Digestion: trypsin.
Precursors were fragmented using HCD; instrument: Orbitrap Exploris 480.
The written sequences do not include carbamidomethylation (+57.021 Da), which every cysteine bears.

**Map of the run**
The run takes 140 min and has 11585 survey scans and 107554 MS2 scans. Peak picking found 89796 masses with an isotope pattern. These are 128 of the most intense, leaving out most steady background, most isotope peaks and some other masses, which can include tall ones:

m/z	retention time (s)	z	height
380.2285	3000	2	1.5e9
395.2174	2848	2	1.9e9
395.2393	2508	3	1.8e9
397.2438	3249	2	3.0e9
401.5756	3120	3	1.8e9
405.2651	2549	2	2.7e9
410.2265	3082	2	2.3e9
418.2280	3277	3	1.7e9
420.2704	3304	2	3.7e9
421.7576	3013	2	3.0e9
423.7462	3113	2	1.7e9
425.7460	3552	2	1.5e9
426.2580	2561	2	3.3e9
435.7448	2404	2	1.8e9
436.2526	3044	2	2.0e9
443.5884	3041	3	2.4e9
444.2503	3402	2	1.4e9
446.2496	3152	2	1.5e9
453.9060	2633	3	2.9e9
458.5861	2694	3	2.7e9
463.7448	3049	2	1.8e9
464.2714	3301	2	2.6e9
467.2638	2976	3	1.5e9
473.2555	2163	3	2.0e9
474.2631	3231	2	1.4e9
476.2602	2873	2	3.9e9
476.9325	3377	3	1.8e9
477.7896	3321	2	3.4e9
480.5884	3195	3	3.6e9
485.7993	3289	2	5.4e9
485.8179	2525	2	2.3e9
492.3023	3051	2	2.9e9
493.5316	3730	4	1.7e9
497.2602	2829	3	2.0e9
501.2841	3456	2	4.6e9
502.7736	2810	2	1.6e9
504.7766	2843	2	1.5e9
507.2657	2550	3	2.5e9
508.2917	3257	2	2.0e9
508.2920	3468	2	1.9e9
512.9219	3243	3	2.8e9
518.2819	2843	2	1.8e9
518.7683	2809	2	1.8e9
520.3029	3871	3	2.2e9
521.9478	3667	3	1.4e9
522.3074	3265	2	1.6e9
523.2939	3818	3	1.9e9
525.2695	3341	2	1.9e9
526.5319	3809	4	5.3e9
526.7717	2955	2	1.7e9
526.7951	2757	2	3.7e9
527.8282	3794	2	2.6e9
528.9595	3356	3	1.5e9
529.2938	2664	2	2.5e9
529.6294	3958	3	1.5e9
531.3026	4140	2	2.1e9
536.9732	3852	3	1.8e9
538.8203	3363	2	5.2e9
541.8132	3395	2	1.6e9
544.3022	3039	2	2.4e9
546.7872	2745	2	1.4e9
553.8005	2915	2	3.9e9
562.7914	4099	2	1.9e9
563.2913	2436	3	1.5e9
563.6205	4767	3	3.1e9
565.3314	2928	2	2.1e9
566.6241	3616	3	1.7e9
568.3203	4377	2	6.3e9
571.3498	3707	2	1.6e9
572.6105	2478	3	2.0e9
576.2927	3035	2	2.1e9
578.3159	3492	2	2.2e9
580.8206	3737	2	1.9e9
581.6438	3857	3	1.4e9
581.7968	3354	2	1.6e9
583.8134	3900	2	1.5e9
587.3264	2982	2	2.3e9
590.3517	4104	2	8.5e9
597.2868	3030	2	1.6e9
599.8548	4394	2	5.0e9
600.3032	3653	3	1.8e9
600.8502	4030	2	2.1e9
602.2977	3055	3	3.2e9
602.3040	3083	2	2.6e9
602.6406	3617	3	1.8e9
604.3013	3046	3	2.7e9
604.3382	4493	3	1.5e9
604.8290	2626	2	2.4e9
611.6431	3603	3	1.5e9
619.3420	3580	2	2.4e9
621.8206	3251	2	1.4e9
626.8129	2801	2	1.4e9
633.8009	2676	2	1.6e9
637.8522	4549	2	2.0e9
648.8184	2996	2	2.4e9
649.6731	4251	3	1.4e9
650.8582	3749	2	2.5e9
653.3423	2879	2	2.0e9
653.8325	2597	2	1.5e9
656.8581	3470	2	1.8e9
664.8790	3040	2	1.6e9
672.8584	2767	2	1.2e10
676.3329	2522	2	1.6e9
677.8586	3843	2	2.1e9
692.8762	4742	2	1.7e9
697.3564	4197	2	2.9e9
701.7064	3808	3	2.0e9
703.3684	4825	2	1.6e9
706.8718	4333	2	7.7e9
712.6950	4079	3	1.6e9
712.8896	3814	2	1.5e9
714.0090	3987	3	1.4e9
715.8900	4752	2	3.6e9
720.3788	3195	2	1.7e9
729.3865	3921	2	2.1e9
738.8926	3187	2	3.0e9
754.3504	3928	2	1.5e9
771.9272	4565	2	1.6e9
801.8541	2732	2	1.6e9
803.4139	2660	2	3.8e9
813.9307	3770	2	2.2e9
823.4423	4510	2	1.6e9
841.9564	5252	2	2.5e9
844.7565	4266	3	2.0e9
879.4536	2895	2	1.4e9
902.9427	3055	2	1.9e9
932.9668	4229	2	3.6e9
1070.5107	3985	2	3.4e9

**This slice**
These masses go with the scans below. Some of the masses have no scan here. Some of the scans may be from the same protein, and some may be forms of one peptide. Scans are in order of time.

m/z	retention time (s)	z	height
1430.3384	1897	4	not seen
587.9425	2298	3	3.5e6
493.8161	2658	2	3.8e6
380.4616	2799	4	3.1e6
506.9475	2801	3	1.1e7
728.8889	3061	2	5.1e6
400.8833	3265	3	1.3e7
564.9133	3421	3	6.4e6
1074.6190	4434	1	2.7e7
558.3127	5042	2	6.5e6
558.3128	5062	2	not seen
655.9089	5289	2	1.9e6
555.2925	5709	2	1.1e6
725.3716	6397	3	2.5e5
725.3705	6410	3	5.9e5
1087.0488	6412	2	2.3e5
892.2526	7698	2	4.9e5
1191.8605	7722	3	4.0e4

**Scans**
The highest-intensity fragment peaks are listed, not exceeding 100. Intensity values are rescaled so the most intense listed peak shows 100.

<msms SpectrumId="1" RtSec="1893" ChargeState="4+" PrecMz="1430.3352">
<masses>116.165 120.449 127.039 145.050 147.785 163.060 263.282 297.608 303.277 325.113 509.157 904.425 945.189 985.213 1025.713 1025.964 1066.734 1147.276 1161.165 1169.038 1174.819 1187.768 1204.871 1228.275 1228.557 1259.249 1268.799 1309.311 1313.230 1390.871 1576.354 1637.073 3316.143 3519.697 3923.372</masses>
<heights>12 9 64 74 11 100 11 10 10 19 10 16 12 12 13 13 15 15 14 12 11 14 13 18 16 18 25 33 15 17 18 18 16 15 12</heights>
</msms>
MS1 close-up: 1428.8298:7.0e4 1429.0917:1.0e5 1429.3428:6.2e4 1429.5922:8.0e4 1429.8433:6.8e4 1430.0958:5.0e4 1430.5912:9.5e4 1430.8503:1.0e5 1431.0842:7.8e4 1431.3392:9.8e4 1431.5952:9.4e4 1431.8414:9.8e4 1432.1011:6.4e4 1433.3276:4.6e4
Interpreted peaks: none made
Possible sequences: none found

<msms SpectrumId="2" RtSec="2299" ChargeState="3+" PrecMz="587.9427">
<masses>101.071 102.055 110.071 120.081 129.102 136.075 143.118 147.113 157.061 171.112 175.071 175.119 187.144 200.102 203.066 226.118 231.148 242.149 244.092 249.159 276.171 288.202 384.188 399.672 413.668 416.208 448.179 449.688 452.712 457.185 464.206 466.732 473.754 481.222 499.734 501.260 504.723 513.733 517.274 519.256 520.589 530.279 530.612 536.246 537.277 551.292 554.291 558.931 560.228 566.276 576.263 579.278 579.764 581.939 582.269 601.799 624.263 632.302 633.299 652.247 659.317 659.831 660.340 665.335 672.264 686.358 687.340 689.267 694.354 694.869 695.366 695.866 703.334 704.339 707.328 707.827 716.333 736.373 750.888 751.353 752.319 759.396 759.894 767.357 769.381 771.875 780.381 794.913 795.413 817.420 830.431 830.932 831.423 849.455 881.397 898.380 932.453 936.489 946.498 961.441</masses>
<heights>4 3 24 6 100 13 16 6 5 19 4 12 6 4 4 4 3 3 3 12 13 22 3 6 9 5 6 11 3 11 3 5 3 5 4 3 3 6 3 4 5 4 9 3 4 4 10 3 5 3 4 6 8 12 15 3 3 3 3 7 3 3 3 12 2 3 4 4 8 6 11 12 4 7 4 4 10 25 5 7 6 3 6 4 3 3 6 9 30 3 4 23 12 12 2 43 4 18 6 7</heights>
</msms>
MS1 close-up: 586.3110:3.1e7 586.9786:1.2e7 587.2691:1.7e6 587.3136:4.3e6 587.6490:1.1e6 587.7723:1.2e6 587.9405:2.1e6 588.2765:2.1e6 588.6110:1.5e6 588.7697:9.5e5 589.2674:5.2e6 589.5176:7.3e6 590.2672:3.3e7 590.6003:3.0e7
Interpreted peaks: 736.373 y6 | 110.071 immonium H | 936.489 y8 | 582.269 parent-17^3 | 136.075 immonium Y | 581.939 parent-18^3 | 175.119 y1 | 849.455 y7 | 665.335 y5 | 457.185 b8^2 | 716.333 y12^2 | 413.668 b7^2 | 780.381 y13^2 | 448.179 b8-18^2 | 560.228 b5 | 520.589 y13^3 | 537.277 y9^2 | 689.267 b6 | 175.071 a2 | 707.827 y12-18^2+i | 551.292 y4 | 203.066 b2 | 707.328 y12-18^2 | 102.055 immonium E | 558.931 y14^3 | 601.799 y10^2 | 659.317 y11^2 | 504.723 b9-18^2
Possible sequences:
- SDKNDEHSLANNYVR | very strong
From: histidine kinase (tmoS_13, A0A6N2X1Z9, Bacteroides intestinalis)

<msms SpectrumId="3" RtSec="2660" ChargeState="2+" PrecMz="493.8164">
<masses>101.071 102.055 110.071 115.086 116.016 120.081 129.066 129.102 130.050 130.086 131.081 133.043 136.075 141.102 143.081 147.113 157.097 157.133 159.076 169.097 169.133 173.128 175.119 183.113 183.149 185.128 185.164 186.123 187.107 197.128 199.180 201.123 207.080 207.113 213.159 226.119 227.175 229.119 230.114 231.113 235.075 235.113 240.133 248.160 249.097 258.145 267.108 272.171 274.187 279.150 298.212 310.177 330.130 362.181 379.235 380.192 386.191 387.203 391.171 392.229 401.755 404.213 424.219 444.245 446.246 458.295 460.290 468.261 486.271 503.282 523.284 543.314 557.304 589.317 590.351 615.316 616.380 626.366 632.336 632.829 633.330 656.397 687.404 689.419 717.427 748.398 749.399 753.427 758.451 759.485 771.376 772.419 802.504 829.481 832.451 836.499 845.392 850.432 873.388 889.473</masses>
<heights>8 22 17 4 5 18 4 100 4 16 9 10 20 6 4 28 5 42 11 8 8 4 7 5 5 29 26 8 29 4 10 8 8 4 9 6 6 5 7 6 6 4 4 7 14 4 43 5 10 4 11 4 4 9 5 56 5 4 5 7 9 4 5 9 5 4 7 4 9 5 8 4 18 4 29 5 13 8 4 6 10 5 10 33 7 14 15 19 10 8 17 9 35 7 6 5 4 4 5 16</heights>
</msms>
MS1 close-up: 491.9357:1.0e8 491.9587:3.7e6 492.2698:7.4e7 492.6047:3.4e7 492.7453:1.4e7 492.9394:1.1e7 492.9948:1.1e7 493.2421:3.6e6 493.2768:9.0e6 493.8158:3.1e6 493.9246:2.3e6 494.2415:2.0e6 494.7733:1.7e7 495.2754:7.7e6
Interpreted peaks: 129.102 y1-18 | 157.133 a2 | 802.504 y7 | 689.419 y6 | 185.128 b2 | 590.351 y5 | 147.113 y1 | 130.086 y1-17 | 298.212 b3 | 444.245 internal-VTDK | 401.755 y7^2 | 458.295 y8^2
Possible sequences:
- ALLVTDKVK | moderate
- ALLKAELTK | very weak
From: Hint domain-containing protein (DWX27_02775, A0AAQ0LPM4, Bacteroides intestinalis), if the peptide is right
Another precursor seems to contribute: VGDTGVAITR/2 at m/z 494.77, with 157.097 b2 | 175.119 y1 | 460.290 y4 | 616.380 y6 | 717.427 y7 | 832.451 y8 | 889.473 y9

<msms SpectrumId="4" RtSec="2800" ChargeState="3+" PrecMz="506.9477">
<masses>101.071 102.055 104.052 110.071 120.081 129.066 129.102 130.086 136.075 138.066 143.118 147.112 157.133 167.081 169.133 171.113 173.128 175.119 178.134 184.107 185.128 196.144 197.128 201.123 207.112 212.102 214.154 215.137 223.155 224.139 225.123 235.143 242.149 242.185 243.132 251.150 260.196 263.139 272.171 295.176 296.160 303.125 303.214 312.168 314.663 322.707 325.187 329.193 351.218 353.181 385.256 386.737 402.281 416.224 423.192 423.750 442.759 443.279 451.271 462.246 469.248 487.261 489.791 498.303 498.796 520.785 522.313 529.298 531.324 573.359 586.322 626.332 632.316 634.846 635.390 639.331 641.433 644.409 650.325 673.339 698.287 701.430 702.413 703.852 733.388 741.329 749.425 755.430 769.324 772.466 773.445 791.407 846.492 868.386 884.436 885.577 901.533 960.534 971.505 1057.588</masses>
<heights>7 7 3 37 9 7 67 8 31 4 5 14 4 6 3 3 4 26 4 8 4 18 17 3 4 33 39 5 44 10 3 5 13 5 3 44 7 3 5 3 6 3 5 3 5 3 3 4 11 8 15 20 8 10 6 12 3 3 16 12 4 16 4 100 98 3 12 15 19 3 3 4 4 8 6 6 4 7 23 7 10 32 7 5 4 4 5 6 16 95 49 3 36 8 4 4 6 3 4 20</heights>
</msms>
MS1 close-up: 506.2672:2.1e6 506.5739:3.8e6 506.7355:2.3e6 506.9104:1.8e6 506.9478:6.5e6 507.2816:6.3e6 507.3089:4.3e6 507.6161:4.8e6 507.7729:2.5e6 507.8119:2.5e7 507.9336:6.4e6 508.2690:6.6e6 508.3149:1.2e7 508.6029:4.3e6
Interpreted peaks: 223.155 a2 | 251.150 b2 | 110.071 immonium H | 846.492 y7 | 175.119 y1 | 1057.588 y9 | 385.256 y3 | 529.298 y9^2 | 522.313 y4 | 423.750 y7^2 | 462.246 b4 | 634.846 y11^2 | 673.339 b6 | 884.436 b8 | 626.332 y11-17^2 | 325.187 internal-LPN | 586.322 y10^2 | 960.534 y8 | 520.785 y9-17^2
Possible sequences:
- HLPNPNPNIHPIR | very strong
From: Polyphosphate kinase (ppk, A0A412YDD3, Bacteroides intestinalis)

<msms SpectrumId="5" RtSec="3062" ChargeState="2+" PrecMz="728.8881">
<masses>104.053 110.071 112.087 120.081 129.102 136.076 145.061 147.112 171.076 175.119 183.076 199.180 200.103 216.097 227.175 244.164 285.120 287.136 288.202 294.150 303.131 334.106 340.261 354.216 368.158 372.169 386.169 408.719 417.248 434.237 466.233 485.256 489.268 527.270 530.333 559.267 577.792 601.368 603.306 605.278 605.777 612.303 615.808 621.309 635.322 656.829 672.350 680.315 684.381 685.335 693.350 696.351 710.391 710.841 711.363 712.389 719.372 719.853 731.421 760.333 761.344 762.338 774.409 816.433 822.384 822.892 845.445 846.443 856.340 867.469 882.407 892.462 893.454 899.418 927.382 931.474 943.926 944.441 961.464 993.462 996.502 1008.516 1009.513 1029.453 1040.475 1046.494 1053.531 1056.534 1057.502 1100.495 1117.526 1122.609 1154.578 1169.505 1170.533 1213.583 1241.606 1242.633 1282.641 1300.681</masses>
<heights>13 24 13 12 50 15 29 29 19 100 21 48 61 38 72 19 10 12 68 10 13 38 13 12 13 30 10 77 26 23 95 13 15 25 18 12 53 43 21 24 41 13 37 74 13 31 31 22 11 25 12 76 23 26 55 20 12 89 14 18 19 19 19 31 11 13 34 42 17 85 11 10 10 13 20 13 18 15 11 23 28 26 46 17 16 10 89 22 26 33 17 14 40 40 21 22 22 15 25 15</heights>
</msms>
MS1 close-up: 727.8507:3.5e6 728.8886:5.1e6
Interpreted peaks: 175.119 y1 | 466.233 y7^2 | 408.719 y6^2 | 227.175 b2 | 199.180 a2 | 615.808 y10^2 | 1100.495 y9-17 | 672.350 y11^2 | 816.433 y6 | 1213.583 y10-17 | 1029.453 y8-17 | 1117.526 y9 | 340.261 b3 | 931.474 y7 | 112.087 immonium R-17 | 559.267 y9^2 | 684.381 y5-18 | 1046.494 y8
Possible sequences:
- ILIADDNEEIRR | very strong
From: histidine kinase (tmoS_13, A0A6N2X1Z9, Bacteroides intestinalis)

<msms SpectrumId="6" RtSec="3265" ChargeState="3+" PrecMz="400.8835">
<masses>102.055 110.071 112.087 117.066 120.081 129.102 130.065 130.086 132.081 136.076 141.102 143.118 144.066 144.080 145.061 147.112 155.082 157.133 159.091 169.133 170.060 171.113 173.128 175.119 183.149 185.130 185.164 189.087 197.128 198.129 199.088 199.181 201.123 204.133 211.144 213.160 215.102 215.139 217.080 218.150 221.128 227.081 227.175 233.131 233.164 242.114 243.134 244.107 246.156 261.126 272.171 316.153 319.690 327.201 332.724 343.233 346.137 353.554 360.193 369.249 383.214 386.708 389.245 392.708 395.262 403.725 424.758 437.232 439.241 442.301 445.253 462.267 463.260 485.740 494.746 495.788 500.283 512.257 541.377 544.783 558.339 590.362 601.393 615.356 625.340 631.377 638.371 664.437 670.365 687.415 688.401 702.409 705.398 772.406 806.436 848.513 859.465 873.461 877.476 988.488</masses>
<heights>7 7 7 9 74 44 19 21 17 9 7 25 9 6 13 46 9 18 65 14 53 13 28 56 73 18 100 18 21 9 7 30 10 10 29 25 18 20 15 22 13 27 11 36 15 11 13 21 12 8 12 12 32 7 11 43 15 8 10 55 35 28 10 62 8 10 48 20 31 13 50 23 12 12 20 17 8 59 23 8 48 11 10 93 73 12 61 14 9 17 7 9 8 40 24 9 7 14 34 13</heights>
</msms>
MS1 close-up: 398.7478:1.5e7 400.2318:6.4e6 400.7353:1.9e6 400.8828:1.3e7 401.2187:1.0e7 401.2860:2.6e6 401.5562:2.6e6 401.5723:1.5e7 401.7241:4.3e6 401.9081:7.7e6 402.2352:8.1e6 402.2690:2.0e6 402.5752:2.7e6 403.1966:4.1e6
Interpreted peaks: 185.164 a2 | 120.081 immonium F | 625.340 y5 | 512.257 y4 | 175.119 y1 | 772.406 y6 | 383.214 y3 | 386.708 y6^2 | 213.160 b2 | 494.746 y8^2 | 437.232 y7^2 | 873.461 y7 | 988.488 y8 | 246.156 y2 | 316.153 internal-VDT | 485.740 y8-18^2 | 110.071 immonium H | 102.055 immonium E | 112.087 immonium R-17
Possible sequences:
- IVDTFLEHAR | very strong
From: Polyphosphate kinase (ppk, A0A412YDD3, Bacteroides intestinalis)

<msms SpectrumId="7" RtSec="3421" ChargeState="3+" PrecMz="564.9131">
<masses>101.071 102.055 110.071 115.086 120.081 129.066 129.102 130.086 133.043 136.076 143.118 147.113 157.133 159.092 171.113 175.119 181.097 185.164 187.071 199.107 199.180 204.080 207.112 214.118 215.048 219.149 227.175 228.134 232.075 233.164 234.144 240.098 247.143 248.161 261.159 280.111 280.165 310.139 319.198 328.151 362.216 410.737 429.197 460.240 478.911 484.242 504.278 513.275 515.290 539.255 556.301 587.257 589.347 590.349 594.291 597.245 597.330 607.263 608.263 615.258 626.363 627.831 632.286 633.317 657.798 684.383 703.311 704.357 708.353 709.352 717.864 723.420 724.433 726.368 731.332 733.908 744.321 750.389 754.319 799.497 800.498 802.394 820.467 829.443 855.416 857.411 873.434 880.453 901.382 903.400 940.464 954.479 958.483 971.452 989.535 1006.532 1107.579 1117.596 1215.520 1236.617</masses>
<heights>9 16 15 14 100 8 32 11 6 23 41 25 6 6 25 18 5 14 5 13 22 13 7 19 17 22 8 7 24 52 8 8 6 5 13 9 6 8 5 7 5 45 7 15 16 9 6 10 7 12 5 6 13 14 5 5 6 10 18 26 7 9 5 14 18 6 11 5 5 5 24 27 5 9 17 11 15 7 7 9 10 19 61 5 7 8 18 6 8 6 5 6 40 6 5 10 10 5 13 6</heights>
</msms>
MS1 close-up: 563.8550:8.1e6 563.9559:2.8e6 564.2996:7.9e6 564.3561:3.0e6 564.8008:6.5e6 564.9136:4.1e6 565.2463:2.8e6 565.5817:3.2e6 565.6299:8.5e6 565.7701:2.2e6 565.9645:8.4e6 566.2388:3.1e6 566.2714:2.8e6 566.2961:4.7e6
Interpreted peaks: 120.081 immonium F | 129.102 y1-18 | 147.113 y1 | 232.075 b2 | 608.263 y9^2 | 657.798 y10^2 | 731.332 y11^2 | 102.055 immonium E | 110.071 immonium H | 744.321 y5 | 204.080 a2 | 1215.520 y9 | 130.086 y1-17 | 607.263 y4 | 857.411 y6 | 159.092 immonium W | 971.452 y7 | 133.043 immonium C(cam)
Possible sequences:
- ACFVDENLHNCWK | very strong
From: Polyphosphate kinase (ppk, A0A412YDD3, Bacteroides intestinalis)
Another precursor seems to contribute: FLPTETGEPPLGHATK/3 at m/z 565.63, with 248.161 y2 | 261.159 b2 | 319.198 y3 | 513.275 y5 | 626.363 y6 | 820.467 y8 | 1006.532 y10 | 1107.579 y11 | 1236.617 y12

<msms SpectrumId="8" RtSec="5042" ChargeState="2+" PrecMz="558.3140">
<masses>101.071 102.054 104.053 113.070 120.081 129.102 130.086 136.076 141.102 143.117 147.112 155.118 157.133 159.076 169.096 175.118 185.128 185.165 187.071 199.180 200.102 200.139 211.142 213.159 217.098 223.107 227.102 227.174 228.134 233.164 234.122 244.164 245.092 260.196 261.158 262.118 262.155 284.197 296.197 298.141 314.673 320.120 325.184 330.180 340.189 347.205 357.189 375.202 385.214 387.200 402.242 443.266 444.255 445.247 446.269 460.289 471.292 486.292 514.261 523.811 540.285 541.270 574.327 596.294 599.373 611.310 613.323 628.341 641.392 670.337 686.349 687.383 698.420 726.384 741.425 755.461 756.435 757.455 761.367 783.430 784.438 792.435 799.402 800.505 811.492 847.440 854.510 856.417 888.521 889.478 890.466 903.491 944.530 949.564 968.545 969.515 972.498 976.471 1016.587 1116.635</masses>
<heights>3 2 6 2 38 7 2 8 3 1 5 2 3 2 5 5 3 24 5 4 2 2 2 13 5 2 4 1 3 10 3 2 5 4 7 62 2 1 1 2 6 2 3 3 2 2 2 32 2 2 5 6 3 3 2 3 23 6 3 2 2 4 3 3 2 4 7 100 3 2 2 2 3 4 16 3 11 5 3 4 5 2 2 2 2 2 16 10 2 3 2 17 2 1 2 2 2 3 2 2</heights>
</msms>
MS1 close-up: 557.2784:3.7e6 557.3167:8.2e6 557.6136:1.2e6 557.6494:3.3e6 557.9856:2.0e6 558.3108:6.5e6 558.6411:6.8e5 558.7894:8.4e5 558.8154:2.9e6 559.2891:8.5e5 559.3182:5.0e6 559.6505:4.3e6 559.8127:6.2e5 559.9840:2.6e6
Interpreted peaks: 628.341 y5 | 262.118 b2 | 120.081 immonium F | 375.202 b3 | 854.510 y7 | 741.425 y6 | 314.673 y5^2 | 175.118 y1 | 245.092 b2-17 | 402.242 y3 | 611.310 y5-17 | 227.102 internal-PE | 199.180 internal-LI-28 | 514.261 y4-17 | 228.134 internal-NL | 234.122 a2 | 968.545 y8 | 200.139 internal-NL-28 | 347.205 a3 | 211.142 internal-IP | 357.189 b3-18 | 102.054 immonium E | 340.189 internal-IPE | 227.174 internal-LI
Possible sequences:
- FNLIPELNR | strong
From: Polyphosphate kinase (ppk, A0A412YDD3, Bacteroides intestinalis)

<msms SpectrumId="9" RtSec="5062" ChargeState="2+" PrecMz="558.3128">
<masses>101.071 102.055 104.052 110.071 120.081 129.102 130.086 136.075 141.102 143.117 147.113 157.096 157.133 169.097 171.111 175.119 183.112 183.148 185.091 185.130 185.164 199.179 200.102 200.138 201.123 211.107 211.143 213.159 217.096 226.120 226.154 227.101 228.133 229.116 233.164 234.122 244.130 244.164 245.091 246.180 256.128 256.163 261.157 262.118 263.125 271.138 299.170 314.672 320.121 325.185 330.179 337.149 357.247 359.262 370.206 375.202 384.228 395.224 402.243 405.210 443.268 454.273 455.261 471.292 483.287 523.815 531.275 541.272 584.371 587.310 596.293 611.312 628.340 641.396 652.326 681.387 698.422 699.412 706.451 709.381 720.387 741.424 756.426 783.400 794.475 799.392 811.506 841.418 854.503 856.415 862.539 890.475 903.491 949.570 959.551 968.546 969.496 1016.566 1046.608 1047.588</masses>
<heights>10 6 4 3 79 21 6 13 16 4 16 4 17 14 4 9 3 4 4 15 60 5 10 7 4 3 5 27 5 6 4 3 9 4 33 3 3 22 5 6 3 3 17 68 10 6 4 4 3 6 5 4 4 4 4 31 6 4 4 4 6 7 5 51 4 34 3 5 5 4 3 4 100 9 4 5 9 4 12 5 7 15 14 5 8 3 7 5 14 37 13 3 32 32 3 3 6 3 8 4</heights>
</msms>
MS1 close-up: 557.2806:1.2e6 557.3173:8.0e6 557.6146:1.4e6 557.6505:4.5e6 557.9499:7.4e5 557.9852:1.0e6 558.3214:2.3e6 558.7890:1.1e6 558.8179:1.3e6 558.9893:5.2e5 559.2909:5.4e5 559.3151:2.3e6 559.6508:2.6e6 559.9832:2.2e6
The same precursor as scan 8 and at about the same time. Shared peaks include scan 8's b3, y1, y3, y5, y5^2, y6, y7 and y8.
Interpreted peaks: 628.340 y5 | 120.081 immonium F | 262.118 b2 | 375.202 b3 | 741.424 y6 | 854.503 y7 | 175.119 y1 | 102.055 immonium E | 245.091 b2-17 | 314.672 y5^2 | 611.312 y5-17 | 402.243 y3 | 968.546 y8 | 234.122 a2
Possible sequences:
- FNLIPELNR | strong
From: Polyphosphate kinase (ppk, A0A412YDD3, Bacteroides intestinalis)
Another precursor seems to contribute: VLFDGIPLNK/2 at m/z 558.33, with 147.113 y1 | 213.159 b2 | 261.157 y2 | 471.292 y4 | 641.396 y6 | 756.426 y7 | 903.491 y8

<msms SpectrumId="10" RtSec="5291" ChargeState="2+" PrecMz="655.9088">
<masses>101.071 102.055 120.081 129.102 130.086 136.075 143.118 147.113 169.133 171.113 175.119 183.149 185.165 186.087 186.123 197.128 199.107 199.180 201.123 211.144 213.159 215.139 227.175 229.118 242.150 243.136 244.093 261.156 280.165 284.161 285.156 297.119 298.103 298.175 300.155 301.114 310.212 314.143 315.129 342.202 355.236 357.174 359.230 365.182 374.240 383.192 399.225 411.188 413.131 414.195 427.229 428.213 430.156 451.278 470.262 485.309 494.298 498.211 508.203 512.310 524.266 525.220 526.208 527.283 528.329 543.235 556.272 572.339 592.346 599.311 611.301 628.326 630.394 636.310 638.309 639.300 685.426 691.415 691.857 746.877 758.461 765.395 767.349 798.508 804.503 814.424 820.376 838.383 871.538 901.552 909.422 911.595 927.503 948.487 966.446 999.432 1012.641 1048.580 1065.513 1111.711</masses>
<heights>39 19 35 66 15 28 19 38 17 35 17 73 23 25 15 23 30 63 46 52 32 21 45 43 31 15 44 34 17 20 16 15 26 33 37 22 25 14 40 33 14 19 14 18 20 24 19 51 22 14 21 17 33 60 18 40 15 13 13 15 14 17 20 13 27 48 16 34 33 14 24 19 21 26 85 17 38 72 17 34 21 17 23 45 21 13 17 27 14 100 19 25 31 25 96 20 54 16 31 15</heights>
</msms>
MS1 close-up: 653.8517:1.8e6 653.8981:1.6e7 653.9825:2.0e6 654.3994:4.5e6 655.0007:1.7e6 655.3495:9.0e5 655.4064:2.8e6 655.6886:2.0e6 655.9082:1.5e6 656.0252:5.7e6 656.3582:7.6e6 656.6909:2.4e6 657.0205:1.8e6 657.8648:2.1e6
Interpreted peaks: 129.102 y1-18 | 1012.641 y9 | 798.508 y7 | 485.309 y4 | 101.071 immonium Q | 685.426 y6 | 147.113 y1 | 171.113 a2 | 572.339 y5 | 298.175 b3 | 199.107 b2 | 911.595 y8 | 399.225 b4 | 280.165 b3-18 | 1111.711 y10 | 130.086 y1-17 | 494.298 b5-18 | 512.310 b5
Possible sequences:
- TPVTLILSPLQK as its M+1 isotope | very strong
From: histidine kinase (tmoS_13, A0A6N2X1Z9, Bacteroides intestinalis)

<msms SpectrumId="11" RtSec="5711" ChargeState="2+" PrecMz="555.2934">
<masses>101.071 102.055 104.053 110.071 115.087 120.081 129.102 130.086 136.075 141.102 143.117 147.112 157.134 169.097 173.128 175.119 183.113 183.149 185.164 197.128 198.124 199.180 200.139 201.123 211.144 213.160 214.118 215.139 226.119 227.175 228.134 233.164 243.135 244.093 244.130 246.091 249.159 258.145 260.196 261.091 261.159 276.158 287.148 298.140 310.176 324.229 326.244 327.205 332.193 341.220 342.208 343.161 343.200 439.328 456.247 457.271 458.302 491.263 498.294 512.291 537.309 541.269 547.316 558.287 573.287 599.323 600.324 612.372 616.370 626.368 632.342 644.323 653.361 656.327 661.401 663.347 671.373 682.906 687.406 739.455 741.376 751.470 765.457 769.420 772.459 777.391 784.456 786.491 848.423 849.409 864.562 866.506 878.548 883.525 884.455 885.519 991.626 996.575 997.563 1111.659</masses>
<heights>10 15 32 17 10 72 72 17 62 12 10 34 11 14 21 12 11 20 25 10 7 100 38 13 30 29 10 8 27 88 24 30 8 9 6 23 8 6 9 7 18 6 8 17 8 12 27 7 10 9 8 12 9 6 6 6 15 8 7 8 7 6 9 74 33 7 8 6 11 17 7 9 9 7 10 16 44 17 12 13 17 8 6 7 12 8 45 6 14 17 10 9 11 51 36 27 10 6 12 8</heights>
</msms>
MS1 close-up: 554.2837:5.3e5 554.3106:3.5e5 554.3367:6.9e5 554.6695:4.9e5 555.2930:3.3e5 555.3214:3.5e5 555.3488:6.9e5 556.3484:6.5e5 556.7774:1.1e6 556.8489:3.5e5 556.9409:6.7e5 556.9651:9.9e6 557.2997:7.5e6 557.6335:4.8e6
Interpreted peaks: none made
Possible sequences: none found
Part of the spectrum fits: LLVILPEANK/2 at m/z 555.35, with 147.112 y1 | 227.175 b2 | 326.244 b3 | 332.193 y3 | 439.328 b4 | 558.287 y5 | 671.373 y6 | 784.456 y7 | 883.525 y8

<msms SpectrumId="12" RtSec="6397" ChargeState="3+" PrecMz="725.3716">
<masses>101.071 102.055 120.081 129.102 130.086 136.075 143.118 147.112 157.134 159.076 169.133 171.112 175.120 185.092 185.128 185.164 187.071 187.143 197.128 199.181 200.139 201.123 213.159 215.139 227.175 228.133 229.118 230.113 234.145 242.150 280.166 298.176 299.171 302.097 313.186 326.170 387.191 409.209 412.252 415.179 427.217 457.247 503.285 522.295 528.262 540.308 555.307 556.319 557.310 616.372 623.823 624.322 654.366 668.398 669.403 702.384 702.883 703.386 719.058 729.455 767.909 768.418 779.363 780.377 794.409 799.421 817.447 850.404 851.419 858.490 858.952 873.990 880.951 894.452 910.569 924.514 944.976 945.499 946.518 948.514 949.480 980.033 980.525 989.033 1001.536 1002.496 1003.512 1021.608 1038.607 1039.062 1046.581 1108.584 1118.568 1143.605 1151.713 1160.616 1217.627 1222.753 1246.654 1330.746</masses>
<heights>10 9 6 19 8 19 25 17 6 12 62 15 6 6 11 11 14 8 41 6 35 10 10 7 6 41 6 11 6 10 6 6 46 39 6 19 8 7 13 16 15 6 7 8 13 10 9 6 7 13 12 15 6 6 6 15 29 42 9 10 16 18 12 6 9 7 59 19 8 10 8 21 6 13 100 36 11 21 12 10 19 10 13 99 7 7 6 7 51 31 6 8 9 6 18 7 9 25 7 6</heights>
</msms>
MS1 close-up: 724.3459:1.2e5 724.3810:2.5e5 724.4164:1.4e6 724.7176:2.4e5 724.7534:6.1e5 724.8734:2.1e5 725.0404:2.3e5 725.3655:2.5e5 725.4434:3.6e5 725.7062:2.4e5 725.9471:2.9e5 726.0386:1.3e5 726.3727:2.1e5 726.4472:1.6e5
Interpreted peaks: 302.097 b3 | 129.102 y1-18 | 147.112 y1 | 415.179 b4 | 187.071 b2 | 616.372 y5 | 528.262 b5 | 159.076 a2 | 729.455 y6 | 101.071 immonium Q | 858.490 y7 | 102.055 immonium E | 130.086 y1-17 | 503.285 y4 | 1160.616 y10 | 1046.581 y9 | 1143.605 y10-17
Possible sequences:
- DADILIDDAANTSEIIEQVK as its M+1 isotope | strong
From: Polyphosphate kinase (ppk, A0A412YDD3, Bacteroides intestinalis)

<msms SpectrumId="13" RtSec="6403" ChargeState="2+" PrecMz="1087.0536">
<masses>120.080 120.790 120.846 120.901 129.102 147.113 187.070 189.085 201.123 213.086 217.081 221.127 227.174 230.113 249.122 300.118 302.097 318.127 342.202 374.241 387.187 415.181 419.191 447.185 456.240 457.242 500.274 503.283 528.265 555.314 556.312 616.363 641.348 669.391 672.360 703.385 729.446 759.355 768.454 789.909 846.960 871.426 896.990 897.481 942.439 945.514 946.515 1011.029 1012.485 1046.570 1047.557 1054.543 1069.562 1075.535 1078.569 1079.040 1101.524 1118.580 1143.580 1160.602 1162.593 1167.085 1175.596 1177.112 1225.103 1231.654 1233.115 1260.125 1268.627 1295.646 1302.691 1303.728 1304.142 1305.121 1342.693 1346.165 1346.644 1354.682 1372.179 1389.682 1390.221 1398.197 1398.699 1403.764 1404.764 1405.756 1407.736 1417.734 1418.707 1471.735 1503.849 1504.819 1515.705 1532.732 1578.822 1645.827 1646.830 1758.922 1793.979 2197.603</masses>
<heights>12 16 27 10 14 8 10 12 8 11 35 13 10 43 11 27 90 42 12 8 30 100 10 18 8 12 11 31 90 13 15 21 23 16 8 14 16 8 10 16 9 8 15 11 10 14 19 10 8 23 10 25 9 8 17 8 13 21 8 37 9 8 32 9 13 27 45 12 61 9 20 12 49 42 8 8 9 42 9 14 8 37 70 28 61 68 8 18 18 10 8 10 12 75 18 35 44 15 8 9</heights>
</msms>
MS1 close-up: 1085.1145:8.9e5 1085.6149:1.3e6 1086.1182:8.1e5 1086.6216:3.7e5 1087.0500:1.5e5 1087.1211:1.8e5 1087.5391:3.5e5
Interpreted peaks: 415.181 b4 | 302.097 b3 | 528.265 b5 | 1532.732 y14 | 1646.830 y15+i | 318.127 internal-TSE | 1160.602 y10 | 1645.827 y15 | 503.283 y4 | 387.187 a4 | 300.118 internal-TSE-18 | 1231.654 y11 | 641.348 b6 | 1046.570 y9 | 616.363 y5 | 1302.691 y12 | 1417.734 y13 | 729.446 y6 | 1758.922 y16 | 945.514 y8 | 129.102 y1-18 | 342.202 internal-DIL | 1515.705 y14-17 | 500.274 a5 | 942.439 b9 | 187.070 b2 | 1143.580 y10-17 | 147.113 y1 | 374.241 y3
Possible sequences:
- DADILIDDAANTSEIIEQVK | strong
From: Polyphosphate kinase (ppk, A0A412YDD3, Bacteroides intestinalis)

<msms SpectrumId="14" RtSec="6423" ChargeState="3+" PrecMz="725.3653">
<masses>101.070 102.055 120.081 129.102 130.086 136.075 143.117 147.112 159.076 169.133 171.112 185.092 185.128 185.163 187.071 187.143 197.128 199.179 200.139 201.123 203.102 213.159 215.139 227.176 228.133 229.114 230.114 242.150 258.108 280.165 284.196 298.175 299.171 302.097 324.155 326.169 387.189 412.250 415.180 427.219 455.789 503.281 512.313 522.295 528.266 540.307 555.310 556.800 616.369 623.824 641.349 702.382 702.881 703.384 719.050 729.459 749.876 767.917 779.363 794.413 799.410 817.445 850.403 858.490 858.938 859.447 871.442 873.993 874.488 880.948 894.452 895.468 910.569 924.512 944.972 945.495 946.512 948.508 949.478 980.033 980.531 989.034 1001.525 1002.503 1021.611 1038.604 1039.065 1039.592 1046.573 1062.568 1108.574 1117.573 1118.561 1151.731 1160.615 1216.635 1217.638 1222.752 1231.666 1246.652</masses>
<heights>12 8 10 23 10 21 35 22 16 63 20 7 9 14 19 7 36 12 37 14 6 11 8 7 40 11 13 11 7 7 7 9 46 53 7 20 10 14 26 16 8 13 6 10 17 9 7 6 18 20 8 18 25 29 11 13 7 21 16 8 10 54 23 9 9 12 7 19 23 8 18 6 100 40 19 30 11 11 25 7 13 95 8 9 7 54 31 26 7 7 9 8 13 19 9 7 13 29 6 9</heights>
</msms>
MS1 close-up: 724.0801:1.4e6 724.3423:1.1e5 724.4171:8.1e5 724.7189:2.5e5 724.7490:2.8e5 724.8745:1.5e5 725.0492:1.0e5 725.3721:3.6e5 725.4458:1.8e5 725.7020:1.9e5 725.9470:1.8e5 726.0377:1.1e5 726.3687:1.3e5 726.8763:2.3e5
Interpreted peaks: 302.097 b3 | 415.180 b4 | 129.102 y1-18 | 147.112 y1 | 187.071 b2 | 616.369 y5 | 528.266 b5 | 159.076 a2 | 503.281 y4 | 101.070 immonium Q | 387.189 a4 | 130.086 y1-17 | 1160.615 y10 | 858.490 y7 | 102.055 immonium E | 641.349 b6 | 1046.573 y9 | 871.442 y16-17^2
Possible sequences:
- DADILIDDAANTSEIIEQVK as its M+1 isotope | strong
From: Polyphosphate kinase (ppk, A0A412YDD3, Bacteroides intestinalis)

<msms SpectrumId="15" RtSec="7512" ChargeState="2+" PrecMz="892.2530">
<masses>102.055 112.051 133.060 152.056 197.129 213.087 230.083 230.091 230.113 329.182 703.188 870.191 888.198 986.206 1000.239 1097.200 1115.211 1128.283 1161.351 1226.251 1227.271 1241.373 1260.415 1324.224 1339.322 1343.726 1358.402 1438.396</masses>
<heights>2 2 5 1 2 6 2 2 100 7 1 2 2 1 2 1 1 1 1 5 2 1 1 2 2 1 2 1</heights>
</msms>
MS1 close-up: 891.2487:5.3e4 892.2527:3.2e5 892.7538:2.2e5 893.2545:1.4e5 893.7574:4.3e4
Interpreted peaks: none made
Possible sequences: unidentified

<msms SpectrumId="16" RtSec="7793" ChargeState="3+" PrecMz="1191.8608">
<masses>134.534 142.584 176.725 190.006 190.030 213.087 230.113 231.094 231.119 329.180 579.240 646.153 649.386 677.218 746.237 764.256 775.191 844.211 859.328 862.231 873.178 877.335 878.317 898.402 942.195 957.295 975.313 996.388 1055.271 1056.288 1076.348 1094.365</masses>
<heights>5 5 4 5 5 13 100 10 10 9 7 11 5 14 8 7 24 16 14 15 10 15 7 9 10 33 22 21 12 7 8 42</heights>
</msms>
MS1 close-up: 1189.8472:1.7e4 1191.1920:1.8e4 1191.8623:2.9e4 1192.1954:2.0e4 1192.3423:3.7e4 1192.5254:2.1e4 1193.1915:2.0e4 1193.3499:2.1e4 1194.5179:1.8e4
Interpreted peaks: none made
Possible sequences: unidentified

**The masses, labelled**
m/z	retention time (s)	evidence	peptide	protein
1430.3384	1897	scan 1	not assigned	-
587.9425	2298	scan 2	SDKNDEHSLANNYVR	histidine kinase (A0A6N2X1Z9)
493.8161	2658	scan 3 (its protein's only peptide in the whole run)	ALLVTDKVK (uncertain)	Hint domain-containing protein (A0AAQ0LPM4), if the peptide is right (rests on one peptide)
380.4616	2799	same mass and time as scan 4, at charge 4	HLPNPNPNIHPIR	ppk
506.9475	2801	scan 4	HLPNPNPNIHPIR	ppk
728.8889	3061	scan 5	ILIADDNEEIRR	histidine kinase (A0A6N2X1Z9)
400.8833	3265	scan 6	IVDTFLEHAR	ppk
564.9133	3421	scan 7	ACFVDENLHNCWK	ppk
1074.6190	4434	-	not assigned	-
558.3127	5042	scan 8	FNLIPELNR	ppk
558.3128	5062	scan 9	FNLIPELNR	ppk
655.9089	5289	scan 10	TPVTLILSPLQK as its M+1 isotope	histidine kinase (A0A6N2X1Z9)
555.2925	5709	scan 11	not assigned	-
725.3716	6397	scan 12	DADILIDDAANTSEIIEQVK as its M+1 isotope	ppk
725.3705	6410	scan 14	DADILIDDAANTSEIIEQVK as its M+1 isotope	ppk
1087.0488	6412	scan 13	DADILIDDAANTSEIIEQVK	ppk
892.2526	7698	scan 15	not assigned	-
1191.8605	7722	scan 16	not assigned	-

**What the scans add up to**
- Scans 2, 5 and 10: 3 peptides of histidine kinase (tmoS_13, A0A6N2X1Z9, Bacteroides intestinalis). These scans cover residues 70-84, 844-855 and 1104-1115 of its 1377 residues.
- Scans 4, 6, 7, 8, 9, 12, 13 and 14: 5 peptides of Polyphosphate kinase (ppk, A0A412YDD3, Bacteroides intestinalis). These scans cover residues 252-271, 324-336, 529-537, 605-614 and 671-683 of its 707 residues.